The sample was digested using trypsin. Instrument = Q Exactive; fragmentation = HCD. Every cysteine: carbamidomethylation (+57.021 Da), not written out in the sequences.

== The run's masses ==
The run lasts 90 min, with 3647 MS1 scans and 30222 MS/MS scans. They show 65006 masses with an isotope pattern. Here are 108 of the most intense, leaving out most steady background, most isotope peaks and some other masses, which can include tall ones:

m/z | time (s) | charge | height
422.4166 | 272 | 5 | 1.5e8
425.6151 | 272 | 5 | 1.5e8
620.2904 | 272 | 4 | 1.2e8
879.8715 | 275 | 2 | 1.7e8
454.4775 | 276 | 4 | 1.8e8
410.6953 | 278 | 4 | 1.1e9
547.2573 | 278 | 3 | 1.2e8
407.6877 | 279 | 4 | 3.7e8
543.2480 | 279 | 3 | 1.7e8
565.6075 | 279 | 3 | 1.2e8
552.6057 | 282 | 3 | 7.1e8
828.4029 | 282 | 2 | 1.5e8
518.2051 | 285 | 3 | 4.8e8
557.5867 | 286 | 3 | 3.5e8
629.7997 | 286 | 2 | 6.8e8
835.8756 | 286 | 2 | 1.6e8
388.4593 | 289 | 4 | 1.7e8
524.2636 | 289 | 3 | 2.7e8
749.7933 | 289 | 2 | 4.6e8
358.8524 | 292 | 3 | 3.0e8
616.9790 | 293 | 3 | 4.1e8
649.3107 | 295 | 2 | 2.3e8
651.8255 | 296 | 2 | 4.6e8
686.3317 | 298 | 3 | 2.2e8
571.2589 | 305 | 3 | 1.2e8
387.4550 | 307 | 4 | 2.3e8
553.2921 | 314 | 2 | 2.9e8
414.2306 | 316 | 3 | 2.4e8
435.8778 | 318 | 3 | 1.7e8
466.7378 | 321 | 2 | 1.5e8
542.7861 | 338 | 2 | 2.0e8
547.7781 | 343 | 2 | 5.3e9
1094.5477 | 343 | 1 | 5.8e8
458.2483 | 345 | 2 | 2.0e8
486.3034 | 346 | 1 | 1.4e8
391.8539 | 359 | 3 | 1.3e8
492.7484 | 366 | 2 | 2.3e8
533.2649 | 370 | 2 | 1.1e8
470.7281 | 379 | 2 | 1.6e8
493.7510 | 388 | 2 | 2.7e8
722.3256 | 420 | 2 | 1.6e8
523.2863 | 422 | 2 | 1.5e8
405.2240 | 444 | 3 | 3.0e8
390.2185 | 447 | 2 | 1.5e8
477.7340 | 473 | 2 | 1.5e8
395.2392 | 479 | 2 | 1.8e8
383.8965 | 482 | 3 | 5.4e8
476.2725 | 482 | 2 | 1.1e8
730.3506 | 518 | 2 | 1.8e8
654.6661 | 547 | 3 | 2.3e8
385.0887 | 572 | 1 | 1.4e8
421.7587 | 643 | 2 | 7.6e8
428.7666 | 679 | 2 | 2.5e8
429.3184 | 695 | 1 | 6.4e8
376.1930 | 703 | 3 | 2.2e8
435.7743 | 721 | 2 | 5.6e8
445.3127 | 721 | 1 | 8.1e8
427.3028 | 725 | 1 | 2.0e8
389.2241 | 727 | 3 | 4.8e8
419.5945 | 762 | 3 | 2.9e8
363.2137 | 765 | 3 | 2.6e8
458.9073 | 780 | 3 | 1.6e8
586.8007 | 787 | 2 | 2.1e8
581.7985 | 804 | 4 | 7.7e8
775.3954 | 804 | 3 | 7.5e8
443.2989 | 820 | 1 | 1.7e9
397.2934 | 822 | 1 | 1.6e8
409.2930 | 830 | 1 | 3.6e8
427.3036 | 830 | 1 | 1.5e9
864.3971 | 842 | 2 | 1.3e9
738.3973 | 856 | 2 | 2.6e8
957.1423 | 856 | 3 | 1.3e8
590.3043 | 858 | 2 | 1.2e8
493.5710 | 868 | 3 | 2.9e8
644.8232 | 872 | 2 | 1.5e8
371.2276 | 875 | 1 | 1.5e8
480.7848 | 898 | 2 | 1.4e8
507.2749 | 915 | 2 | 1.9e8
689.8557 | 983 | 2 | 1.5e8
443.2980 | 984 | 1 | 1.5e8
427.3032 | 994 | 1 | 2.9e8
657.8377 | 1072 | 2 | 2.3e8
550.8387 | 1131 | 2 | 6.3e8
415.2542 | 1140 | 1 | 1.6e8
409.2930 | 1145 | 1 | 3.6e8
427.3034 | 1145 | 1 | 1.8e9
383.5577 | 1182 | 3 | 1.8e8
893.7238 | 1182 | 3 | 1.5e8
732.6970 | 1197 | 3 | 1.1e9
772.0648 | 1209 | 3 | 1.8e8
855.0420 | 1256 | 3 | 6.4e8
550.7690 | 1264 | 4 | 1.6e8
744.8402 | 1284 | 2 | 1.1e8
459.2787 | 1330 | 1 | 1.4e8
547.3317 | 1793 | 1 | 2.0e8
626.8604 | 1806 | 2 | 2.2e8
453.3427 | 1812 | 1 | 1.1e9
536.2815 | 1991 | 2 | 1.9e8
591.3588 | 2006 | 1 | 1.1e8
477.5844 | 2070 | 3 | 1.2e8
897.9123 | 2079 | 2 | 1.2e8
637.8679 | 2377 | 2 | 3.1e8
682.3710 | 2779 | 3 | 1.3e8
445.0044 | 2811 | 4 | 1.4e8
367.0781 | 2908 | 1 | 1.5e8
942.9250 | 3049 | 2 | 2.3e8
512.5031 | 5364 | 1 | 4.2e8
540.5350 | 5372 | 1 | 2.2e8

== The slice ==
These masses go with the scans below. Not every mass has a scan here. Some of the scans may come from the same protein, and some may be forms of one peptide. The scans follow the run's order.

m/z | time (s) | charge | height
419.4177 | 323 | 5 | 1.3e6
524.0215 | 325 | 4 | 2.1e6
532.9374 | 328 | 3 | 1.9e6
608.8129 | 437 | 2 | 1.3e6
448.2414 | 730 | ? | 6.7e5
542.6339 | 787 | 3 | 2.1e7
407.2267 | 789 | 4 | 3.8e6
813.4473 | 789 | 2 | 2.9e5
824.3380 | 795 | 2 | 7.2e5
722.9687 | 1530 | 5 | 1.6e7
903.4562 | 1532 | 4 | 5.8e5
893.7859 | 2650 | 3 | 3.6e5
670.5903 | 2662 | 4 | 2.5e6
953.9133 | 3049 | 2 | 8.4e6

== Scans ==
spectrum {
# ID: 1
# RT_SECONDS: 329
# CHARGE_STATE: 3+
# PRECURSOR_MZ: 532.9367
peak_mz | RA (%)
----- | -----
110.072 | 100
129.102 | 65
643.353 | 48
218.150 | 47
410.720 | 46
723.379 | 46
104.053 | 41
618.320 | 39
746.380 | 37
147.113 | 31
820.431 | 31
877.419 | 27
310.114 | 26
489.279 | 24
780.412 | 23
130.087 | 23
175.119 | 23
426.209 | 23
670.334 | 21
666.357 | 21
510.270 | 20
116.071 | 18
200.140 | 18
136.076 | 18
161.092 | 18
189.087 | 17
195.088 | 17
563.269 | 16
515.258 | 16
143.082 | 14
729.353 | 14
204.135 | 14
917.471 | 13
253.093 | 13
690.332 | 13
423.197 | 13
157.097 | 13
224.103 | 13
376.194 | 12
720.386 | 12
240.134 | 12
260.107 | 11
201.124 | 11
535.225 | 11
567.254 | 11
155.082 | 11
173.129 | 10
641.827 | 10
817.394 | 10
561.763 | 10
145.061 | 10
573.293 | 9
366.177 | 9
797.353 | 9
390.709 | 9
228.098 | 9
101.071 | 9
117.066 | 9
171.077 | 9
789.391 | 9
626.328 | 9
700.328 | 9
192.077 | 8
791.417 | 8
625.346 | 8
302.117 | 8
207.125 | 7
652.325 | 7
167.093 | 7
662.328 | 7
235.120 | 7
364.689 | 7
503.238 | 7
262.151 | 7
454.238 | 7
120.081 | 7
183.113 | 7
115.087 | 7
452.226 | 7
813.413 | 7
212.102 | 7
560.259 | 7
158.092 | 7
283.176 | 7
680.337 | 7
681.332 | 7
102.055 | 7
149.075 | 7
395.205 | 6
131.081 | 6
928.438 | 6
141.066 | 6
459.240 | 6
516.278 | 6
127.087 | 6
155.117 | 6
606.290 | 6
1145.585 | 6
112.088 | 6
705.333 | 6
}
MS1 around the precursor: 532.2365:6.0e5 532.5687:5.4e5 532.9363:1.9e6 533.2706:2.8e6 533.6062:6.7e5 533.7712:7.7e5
Peak assignments:
110.072,imm(H)
112.088,imm(R-NH3)
117.066,a2
129.102,y1-H2O
130.087,y1-NH3
145.061,b2
147.113,y1
167.093,y3(2+)
200.140,y2-H2O
201.124,y2-NH3
218.150,y2
240.134,b3-H2O
310.114,GHD internal
366.177,HDI internal
390.709,y7(2+)
395.205,SLGH internal
423.197,LGHD internal
426.209,PRGD internal
452.226,b5
459.240,y8(2+)
503.238,HDIH internal
567.254,b6
573.293,y10(2+)
625.346,y6-H2O
626.328,y6-NH3
641.827,y11(2+)
643.353,y6
662.328,b7-H2O
670.334,y12(2+)
680.337,b7
681.332,b13-H2O(2+)
690.332,b13(2+)
780.412,y7
817.394,b8
917.471,y8
1145.585,y10
Proposed peptide: GSLGHDIHHPRGDAK [99%]

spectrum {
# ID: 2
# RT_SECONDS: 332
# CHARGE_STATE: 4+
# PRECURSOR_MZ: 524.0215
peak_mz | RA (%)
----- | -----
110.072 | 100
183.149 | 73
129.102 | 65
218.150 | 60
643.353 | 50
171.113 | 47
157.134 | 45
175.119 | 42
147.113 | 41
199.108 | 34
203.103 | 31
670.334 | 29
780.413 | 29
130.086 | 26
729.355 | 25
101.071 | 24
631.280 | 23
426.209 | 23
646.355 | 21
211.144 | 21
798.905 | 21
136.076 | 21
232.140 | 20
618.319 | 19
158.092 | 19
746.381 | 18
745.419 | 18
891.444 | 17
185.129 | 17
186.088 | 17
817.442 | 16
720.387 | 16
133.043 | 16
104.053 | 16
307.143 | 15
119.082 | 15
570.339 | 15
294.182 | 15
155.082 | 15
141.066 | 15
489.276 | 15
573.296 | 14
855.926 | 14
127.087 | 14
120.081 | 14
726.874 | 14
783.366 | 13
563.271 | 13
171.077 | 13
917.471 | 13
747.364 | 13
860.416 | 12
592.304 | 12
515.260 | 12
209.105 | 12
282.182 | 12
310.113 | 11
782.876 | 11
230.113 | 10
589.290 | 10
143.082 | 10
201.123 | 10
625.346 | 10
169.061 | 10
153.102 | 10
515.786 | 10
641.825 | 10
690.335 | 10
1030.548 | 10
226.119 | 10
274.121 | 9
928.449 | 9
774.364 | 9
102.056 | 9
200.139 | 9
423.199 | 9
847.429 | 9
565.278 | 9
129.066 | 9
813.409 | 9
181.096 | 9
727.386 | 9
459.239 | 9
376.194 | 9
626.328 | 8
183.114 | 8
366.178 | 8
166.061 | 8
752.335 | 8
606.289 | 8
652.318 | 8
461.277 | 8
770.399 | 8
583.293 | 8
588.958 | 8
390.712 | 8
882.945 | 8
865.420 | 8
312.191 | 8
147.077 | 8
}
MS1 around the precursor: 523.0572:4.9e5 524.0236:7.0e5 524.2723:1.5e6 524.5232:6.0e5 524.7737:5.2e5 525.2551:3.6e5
Relative to scan 1, the neutral mass is about 496.27 Da heavier. The peaks in common include that scan's y6, y7, y7(2+), y8, y8(2+), y10(2+), y11(2+) and y12(2+).
Peak assignments:
110.072,imm(H)
129.102,y1-H2O
130.086,y1-NH3
147.113,y1
171.113,a2
181.096,b2-H2O
199.108,b2
200.139,y2-H2O
201.123,y2-NH3
218.150,y2
282.182,PIA internal
294.182,b3-H2O
310.113,GHD internal
312.191,b3
366.178,HDI internal
390.712,y7(2+)
423.199,LGHD internal
426.209,PRGD internal
459.239,y8(2+)
515.786,y9(2+)
573.296,y10(2+)
625.346,y6-H2O
626.328,y6-NH3
641.825,y11(2+)
643.353,y6
670.334,y12(2+)
726.874,y13(2+)
770.399,y14(2+)
780.413,y7
798.905,y15(2+)
855.926,y16(2+)
891.444,y17(2+)
917.471,y8
1030.548,y9
Proposed peptide: TPIANGSLGHDIHHPRGDAK [99%]

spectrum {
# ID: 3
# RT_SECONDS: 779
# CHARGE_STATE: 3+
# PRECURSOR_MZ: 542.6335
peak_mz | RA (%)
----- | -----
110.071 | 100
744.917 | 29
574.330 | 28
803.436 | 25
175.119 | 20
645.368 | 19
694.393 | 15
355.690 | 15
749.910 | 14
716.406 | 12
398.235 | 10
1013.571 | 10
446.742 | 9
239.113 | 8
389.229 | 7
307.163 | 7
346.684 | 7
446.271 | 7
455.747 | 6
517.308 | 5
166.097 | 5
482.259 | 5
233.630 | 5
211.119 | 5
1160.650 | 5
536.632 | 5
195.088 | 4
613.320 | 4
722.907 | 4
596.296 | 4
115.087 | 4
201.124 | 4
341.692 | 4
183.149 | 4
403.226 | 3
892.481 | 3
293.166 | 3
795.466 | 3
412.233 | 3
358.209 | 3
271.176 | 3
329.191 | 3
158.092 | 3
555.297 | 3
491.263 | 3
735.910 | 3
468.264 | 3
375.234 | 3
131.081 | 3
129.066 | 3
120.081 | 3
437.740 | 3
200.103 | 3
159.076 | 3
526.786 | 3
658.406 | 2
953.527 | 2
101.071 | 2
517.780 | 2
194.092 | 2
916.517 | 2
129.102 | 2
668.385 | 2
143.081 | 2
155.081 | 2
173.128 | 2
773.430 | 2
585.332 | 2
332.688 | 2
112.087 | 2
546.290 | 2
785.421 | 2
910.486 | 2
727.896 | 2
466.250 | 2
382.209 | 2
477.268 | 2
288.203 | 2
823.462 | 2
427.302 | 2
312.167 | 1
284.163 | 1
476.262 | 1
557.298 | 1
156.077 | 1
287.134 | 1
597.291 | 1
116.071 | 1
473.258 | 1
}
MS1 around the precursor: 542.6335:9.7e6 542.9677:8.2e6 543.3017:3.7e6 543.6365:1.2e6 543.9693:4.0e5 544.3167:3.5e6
Peak assignments:
101.071,AG-CO internal
110.071,imm(H)
112.087,imm(R-NH3)
115.087,AA-CO internal
120.081,imm(F)
129.066,AG internal
131.081,SA-CO internal
143.081,AA internal
158.092,y1-NH3
159.076,SA internal
173.128,IS-CO internal
175.119,y1
200.103,AAG internal
201.124,IS internal
211.119,a2
233.630,b4(2+)
239.113,b2
271.176,y2-NH3
287.134,SAAG internal
288.203,y2
307.163,b5(2+)
329.191,TAR internal
346.684,b6-H2O(2+)
355.690,b6(2+)
358.209,y3-NH3
375.234,y3
403.226,b7-H2O(2+)
412.233,b7(2+)
446.271,y4
446.742,b8-H2O(2+)
455.747,b8(2+)
466.250,b4
476.262,TARF internal
482.259,b9-H2O(2+)
491.263,b9(2+)
517.308,y5
517.780,b10-H2O(2+)
526.786,b10(2+)
536.632,prec-H2O(3+)
546.290,b11-H2O(2+)
555.297,b11(2+)
557.298,y6-NH3
574.330,y6
596.296,b5-NH3
613.320,b5
645.368,y7
694.393,y14(2+)
716.406,y8
735.910,y15-H2O(2+)
744.917,y15(2+)
785.421,y9-H2O
795.466,a7
803.436,y9
823.462,b7
892.481,b8-H2O
910.486,b8
916.517,y10
1013.571,y11
1160.650,y12
Proposed peptide: HTARFPISAAGAASLR [99%]

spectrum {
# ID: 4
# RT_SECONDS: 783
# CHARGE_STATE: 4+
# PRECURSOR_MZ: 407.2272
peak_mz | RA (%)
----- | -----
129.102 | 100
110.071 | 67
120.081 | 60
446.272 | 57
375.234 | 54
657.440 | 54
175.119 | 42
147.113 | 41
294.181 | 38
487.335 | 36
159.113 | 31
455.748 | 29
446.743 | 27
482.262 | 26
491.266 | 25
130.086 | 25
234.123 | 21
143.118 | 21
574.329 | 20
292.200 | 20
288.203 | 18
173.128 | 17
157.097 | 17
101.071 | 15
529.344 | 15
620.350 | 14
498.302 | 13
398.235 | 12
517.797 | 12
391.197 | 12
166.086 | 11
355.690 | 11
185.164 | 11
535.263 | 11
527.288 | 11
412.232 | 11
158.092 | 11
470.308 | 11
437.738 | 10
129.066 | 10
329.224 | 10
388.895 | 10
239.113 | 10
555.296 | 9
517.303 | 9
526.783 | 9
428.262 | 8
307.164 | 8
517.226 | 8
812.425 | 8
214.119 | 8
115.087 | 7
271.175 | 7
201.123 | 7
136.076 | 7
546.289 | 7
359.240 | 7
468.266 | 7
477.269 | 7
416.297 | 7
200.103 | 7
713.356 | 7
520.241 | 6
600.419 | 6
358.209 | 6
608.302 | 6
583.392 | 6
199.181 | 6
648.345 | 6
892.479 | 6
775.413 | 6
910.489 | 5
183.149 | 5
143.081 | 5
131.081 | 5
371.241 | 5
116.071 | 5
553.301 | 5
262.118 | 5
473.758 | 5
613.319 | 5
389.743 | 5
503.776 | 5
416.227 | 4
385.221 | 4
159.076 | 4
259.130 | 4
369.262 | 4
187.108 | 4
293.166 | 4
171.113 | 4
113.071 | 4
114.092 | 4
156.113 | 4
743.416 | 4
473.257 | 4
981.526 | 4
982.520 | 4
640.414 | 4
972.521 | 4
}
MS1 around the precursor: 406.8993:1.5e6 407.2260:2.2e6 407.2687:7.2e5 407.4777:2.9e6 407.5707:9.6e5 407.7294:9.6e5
The same neutral mass as scan 3, in a different charge state and at about the same time. Shared peaks include that scan's b10(2+), b11(2+), y1, y2, y3, y4, y5 and y6.
Peak assignments:
110.071,imm(H)
120.081,imm(F)
158.092,y1-NH3
175.119,y1
200.103,AAG internal
239.113,b2
271.175,y2-NH3
288.203,y2
307.164,b5(2+)
355.690,b6(2+)
358.209,y3-NH3
375.234,y3
412.232,b7(2+)
428.262,y4-H2O
446.272,y4
446.743,b8-H2O(2+)
455.748,b8(2+)
482.262,b9-H2O(2+)
491.266,b9(2+)
517.303,y5
526.783,b10(2+)
527.288,b10(2+)+i
546.289,b11-H2O(2+)
555.296,b11(2+)
574.329,y6
613.319,b5
892.479,b8-H2O
910.489,b8
981.526,b9
Proposed peptide: HTARFPISAAGAASLR [99%]

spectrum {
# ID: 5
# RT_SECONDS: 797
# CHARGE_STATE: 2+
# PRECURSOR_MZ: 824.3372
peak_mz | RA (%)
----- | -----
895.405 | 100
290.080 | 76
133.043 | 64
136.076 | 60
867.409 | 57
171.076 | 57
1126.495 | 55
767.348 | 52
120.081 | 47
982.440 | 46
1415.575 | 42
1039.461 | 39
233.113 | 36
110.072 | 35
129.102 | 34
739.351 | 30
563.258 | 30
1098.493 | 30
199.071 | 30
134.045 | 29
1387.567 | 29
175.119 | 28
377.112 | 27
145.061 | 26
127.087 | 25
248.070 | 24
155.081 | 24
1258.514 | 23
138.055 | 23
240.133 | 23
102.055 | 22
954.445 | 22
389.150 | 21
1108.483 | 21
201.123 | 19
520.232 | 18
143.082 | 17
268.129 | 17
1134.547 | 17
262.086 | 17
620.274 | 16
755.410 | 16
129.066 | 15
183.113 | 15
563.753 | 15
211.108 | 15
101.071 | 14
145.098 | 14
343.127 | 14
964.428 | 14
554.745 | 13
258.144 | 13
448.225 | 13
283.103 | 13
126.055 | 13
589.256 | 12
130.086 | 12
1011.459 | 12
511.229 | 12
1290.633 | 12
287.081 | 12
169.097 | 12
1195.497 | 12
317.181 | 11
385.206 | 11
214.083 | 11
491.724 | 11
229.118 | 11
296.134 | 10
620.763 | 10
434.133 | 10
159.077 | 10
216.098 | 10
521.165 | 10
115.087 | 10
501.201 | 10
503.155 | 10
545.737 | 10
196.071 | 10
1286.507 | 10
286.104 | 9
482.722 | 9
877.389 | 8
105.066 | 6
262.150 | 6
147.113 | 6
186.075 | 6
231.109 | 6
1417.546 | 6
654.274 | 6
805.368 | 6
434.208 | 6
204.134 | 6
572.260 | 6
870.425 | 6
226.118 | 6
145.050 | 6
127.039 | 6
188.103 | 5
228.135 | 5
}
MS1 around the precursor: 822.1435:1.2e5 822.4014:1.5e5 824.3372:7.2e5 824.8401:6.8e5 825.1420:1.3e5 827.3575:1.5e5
Peak assignments:
101.071,a2
102.055,imm(E)
120.081,imm(F)
129.066,b2
133.043,imm(C(cam))
134.045,y1
136.076,imm(Y)
216.098,GAS internal
233.113,y2
377.112,SCE internal
389.150,CEV internal
434.133,GSCE internal
448.225,b4
482.722,b10-H2O(2+)
491.724,b10(2+)
511.229,b11-H2O(2+)
520.232,b11(2+)
554.745,b12-H2O(2+)
563.258,b5
563.753,b12(2+)
620.274,b6
739.351,a7
767.348,b7
867.409,a9
877.389,b9-H2O
895.405,b9
954.445,a10
964.428,b10-H2O
982.440,b10
1011.459,a11
1039.461,b11
1098.493,a12
1108.483,b12-H2O
1126.495,b12
1286.507,b13
1387.567,a14
1415.575,b14
Proposed peptide: AGYRDGFGASGSCEVD [99%]

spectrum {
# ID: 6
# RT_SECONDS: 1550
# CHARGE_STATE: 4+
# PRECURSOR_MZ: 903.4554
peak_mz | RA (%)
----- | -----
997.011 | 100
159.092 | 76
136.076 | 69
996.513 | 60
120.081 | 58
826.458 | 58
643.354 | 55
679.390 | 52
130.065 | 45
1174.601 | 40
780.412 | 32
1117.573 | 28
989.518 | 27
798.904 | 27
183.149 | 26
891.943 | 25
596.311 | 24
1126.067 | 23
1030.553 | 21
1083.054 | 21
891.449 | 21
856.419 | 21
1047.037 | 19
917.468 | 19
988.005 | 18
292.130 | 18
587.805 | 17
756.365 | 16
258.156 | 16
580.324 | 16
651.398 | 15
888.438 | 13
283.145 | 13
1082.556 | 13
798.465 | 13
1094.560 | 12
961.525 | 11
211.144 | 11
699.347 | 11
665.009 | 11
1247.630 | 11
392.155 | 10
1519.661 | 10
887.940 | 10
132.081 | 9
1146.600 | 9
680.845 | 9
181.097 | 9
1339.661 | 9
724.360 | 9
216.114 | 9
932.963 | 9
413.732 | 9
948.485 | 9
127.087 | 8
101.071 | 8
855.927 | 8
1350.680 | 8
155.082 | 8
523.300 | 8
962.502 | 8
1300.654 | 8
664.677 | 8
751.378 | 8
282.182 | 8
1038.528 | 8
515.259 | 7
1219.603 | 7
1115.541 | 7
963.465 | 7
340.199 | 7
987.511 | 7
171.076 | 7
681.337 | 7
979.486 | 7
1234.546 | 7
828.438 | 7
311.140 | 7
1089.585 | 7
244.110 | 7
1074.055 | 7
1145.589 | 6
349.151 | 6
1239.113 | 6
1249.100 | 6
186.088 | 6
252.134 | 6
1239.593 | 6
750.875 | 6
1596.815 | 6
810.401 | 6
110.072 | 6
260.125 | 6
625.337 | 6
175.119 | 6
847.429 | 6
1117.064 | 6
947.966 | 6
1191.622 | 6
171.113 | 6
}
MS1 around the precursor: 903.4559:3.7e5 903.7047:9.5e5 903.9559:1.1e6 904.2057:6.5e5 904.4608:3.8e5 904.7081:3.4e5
Compared with scan 2, this peptide measures about 1517.74 Da heavier. The peaks in common include that scan's y6, y7, y8, y9, y15(2+), y16(2+) and y17(2+).
Peak assignments:
101.071,imm(Q)
110.072,imm(H)
120.081,imm(F)
136.076,imm(Y)
159.092,imm(W)
171.113,LG internal
183.149,PI-CO internal
186.088,QG internal
211.144,PI internal
216.114,GW-CO internal
244.110,GW internal
258.156,b2
260.125,SAT internal
282.182,PIA internal
283.145,FY-CO internal
292.130,YQ internal
311.140,FY internal
340.199,b7(2+)
349.151,YQG internal
413.732,b8(2+)
523.300,b5
580.324,b6
587.805,b11(2+)
625.337,y6-H2O
643.354,y6
651.398,a7
664.677,y19(3+)
665.009,y19(3+)+i
679.390,b7
680.845,b12(2+)
724.360,b13(2+)
750.875,b14-H2O(2+)
751.378,b14-H2O(2+)+i
780.412,y7
798.465,a8
798.904,y15(2+)
810.401,b15(2+)
826.458,b8
855.927,y16(2+)
891.449,y17(2+)
891.943,y17(2+)+i
917.468,y8
961.525,a9
987.511,y19-H2O(2+)
988.005,y19-NH3(2+)
989.518,b9
996.513,y19(2+)
997.011,y19(2+)+i
1030.553,y9
1038.528,y20-NH3(2+)
1047.037,y20(2+)
1082.556,y21(2+)
1083.054,y21(2+)+i
1089.585,a10
1117.064,y22-H2O(2+)
1117.573,b10
1126.067,y22(2+)
1145.589,y10
1146.600,a11
1174.601,b11
1239.113,y24-NH3(2+)
1247.630,y24(2+)
1339.661,y12
1596.815,y15
Proposed peptide: RTPPAGVFYQGWSATPIANGSLGHDIHHPRGDAK [99%]

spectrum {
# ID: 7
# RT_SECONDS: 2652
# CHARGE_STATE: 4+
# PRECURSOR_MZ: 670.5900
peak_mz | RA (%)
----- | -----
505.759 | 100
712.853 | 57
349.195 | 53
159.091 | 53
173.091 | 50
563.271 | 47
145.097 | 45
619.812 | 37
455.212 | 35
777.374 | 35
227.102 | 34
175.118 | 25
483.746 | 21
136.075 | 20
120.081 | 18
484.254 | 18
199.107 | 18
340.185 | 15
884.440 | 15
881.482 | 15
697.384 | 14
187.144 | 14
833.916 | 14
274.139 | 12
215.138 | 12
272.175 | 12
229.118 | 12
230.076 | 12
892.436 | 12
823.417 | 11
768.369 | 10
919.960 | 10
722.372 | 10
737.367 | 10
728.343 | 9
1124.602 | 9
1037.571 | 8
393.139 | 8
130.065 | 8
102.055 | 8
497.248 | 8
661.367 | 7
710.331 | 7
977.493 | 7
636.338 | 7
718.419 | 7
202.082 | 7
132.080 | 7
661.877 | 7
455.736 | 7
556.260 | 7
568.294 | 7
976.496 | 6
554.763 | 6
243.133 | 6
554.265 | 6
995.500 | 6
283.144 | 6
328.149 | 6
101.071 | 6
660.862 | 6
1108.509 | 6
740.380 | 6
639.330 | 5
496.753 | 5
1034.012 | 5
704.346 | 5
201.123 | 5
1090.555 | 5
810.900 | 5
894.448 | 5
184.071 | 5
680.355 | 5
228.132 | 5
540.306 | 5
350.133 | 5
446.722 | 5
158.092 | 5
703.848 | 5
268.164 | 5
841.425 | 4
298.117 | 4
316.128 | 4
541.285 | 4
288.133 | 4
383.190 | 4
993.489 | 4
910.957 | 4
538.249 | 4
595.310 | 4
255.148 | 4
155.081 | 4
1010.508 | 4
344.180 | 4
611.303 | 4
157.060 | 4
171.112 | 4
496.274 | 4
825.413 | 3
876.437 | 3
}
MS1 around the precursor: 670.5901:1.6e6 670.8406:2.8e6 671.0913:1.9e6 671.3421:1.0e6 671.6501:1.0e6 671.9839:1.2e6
Peak assignments:
102.055,imm(E)
145.097,a2
155.081,b2-H2O
158.092,y1-NH3
159.091,imm(W)
171.112,TP-CO internal
173.091,b2
175.118,y1
187.144,TL-CO internal
199.107,TP internal
201.123,ID-CO internal
215.138,TL internal
227.102,PE internal
229.118,ID internal
243.133,EI internal
274.139,b3
288.133,EW-CO internal
298.117,EW-H2O internal
316.128,EW internal
328.149,TPE internal
340.185,PEI internal
344.180,TLE internal
349.195,y6(2+)
446.722,y8-NH3(2+)
455.212,PEID internal
496.753,y9-H2O(2+)
497.248,y9-NH3(2+)
505.759,y9(2+)
554.265,y10-H2O(2+)
554.763,y10-NH3(2+)
563.271,y10(2+)
568.294,PEIDL internal
595.310,b6-H2O
611.303,y11-NH3(2+)
619.812,y11(2+)
639.330,PEIDLA internal
680.355,y6-NH3
697.384,y6
703.848,y12-H2O(2+)
704.346,y12-NH3(2+)
710.331,b7-H2O
712.853,y12(2+)
728.343,b7
768.369,y13-H2O(2+)
777.374,y13(2+)
823.417,b8-H2O
833.916,y14(2+)
841.425,b8
884.440,y15(2+)
892.436,y8-NH3
894.448,b9-H2O
910.957,y16-H2O(2+)
919.960,y16(2+)
976.496,y17(2+)
993.489,y9-NH3
995.500,b10-H2O
1010.508,y9
1034.012,y18(2+)
1090.555,y19(2+)
1108.509,y10-NH3
Proposed peptide: TATPEIDLATLEWIDTPDGRHTAR [99%]

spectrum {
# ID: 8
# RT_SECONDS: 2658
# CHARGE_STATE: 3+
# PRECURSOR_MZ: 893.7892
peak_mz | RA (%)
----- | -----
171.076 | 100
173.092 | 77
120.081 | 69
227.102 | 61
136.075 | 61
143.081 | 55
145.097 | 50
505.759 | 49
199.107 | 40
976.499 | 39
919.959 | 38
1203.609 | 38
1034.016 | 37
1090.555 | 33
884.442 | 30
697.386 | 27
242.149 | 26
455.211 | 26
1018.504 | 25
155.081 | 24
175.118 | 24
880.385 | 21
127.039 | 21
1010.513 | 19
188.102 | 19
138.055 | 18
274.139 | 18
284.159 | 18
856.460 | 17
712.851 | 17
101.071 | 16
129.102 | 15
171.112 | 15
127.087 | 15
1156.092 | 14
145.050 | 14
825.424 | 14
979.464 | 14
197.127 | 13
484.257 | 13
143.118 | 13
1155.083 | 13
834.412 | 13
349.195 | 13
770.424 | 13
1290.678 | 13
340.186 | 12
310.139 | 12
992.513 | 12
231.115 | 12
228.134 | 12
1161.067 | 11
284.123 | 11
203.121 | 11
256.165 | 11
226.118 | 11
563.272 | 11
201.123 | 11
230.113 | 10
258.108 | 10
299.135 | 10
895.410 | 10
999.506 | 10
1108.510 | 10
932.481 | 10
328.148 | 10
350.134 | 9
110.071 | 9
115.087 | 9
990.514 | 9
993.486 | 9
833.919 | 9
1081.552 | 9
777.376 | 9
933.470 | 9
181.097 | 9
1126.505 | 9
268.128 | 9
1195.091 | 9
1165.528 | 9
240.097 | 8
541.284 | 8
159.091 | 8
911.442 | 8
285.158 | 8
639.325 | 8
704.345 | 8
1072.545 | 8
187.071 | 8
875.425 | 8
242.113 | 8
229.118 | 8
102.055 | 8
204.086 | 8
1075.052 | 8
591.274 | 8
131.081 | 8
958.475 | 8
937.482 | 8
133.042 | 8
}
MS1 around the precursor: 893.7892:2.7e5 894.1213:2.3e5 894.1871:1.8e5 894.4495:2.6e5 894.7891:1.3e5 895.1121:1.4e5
The same neutral mass as scan 7, at another charge and at about the same time. Recurring here: scan 7's y12(2+), y13(2+), y14(2+), y15(2+), y16(2+), y17(2+), y18(2+) and y19(2+).
Peak assignments:
102.055,imm(E)
110.071,imm(H)
145.097,a2
155.081,b2-H2O
159.091,imm(W)
173.092,b2
175.118,y1
274.139,b3
310.139,TPE-H2O internal
328.148,TPE internal
340.186,y6-H2O(2+)
349.195,y6(2+)
455.211,PEID internal
484.257,y4
505.759,y9(2+)
563.272,y10(2+)
697.386,y6
704.345,y12-NH3(2+)
712.851,y12(2+)
777.376,y13(2+)
833.919,y14(2+)
884.442,y15(2+)
911.442,y16-NH3(2+)
919.959,y16(2+)
976.499,y17(2+)
993.486,y9-NH3
1010.513,y9
1034.016,y18(2+)
1081.552,y19-H2O(2+)
1090.555,y19(2+)
1108.510,y10-NH3
1155.083,y20(2+)
1195.091,y21-NH3(2+)
1203.609,y21(2+)
Proposed peptide: TATPEIDLATLEWIDTPDGRHTAR [90%]

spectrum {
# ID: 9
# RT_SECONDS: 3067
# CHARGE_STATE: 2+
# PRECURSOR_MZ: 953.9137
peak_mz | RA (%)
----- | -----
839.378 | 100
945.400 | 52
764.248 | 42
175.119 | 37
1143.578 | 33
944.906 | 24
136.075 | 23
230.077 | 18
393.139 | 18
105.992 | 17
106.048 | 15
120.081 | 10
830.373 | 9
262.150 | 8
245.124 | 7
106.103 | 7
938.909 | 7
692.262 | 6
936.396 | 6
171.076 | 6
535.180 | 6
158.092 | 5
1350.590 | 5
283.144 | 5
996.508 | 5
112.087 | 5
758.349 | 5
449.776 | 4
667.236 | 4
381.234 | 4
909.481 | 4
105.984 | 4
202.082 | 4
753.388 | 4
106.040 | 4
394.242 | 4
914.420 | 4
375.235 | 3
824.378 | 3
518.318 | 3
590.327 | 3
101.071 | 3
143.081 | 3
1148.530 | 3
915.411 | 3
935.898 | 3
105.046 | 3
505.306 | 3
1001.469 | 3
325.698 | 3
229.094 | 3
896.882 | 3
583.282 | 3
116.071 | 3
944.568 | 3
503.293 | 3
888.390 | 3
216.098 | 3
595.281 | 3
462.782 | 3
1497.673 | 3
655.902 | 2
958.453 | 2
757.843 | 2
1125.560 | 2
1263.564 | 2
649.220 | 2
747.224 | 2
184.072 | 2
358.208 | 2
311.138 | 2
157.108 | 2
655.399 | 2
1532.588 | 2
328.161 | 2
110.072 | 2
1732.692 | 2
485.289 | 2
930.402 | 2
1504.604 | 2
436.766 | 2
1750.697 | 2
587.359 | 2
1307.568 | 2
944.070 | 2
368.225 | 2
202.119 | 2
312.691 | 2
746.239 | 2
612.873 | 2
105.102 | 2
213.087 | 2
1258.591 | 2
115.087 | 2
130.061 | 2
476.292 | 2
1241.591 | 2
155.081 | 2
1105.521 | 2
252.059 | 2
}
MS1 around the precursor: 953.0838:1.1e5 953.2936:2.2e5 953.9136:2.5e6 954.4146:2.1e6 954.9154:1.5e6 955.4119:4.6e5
Peak assignments: -
Proposed peptide: none found

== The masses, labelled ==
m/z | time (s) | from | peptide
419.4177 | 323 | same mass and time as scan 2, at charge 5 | TPIANGSLGHDIHHPRGDAK
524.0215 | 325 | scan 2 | TPIANGSLGHDIHHPRGDAK
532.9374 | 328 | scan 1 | GSLGHDIHHPRGDAK
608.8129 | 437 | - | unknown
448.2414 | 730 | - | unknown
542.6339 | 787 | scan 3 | HTARFPISAAGAASLR
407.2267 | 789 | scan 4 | HTARFPISAAGAASLR
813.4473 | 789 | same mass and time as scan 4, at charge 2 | HTARFPISAAGAASLR
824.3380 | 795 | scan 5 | AGYRDGFGASGSCEVD
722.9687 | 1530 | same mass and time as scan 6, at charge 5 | RTPPAGVFYQGWSATPIANGSLGHDIHHPRGDAK
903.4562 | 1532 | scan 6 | RTPPAGVFYQGWSATPIANGSLGHDIHHPRGDAK
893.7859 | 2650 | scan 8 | TATPEIDLATLEWIDTPDGRHTAR
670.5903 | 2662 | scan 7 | TATPEIDLATLEWIDTPDGRHTAR
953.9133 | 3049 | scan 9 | unknown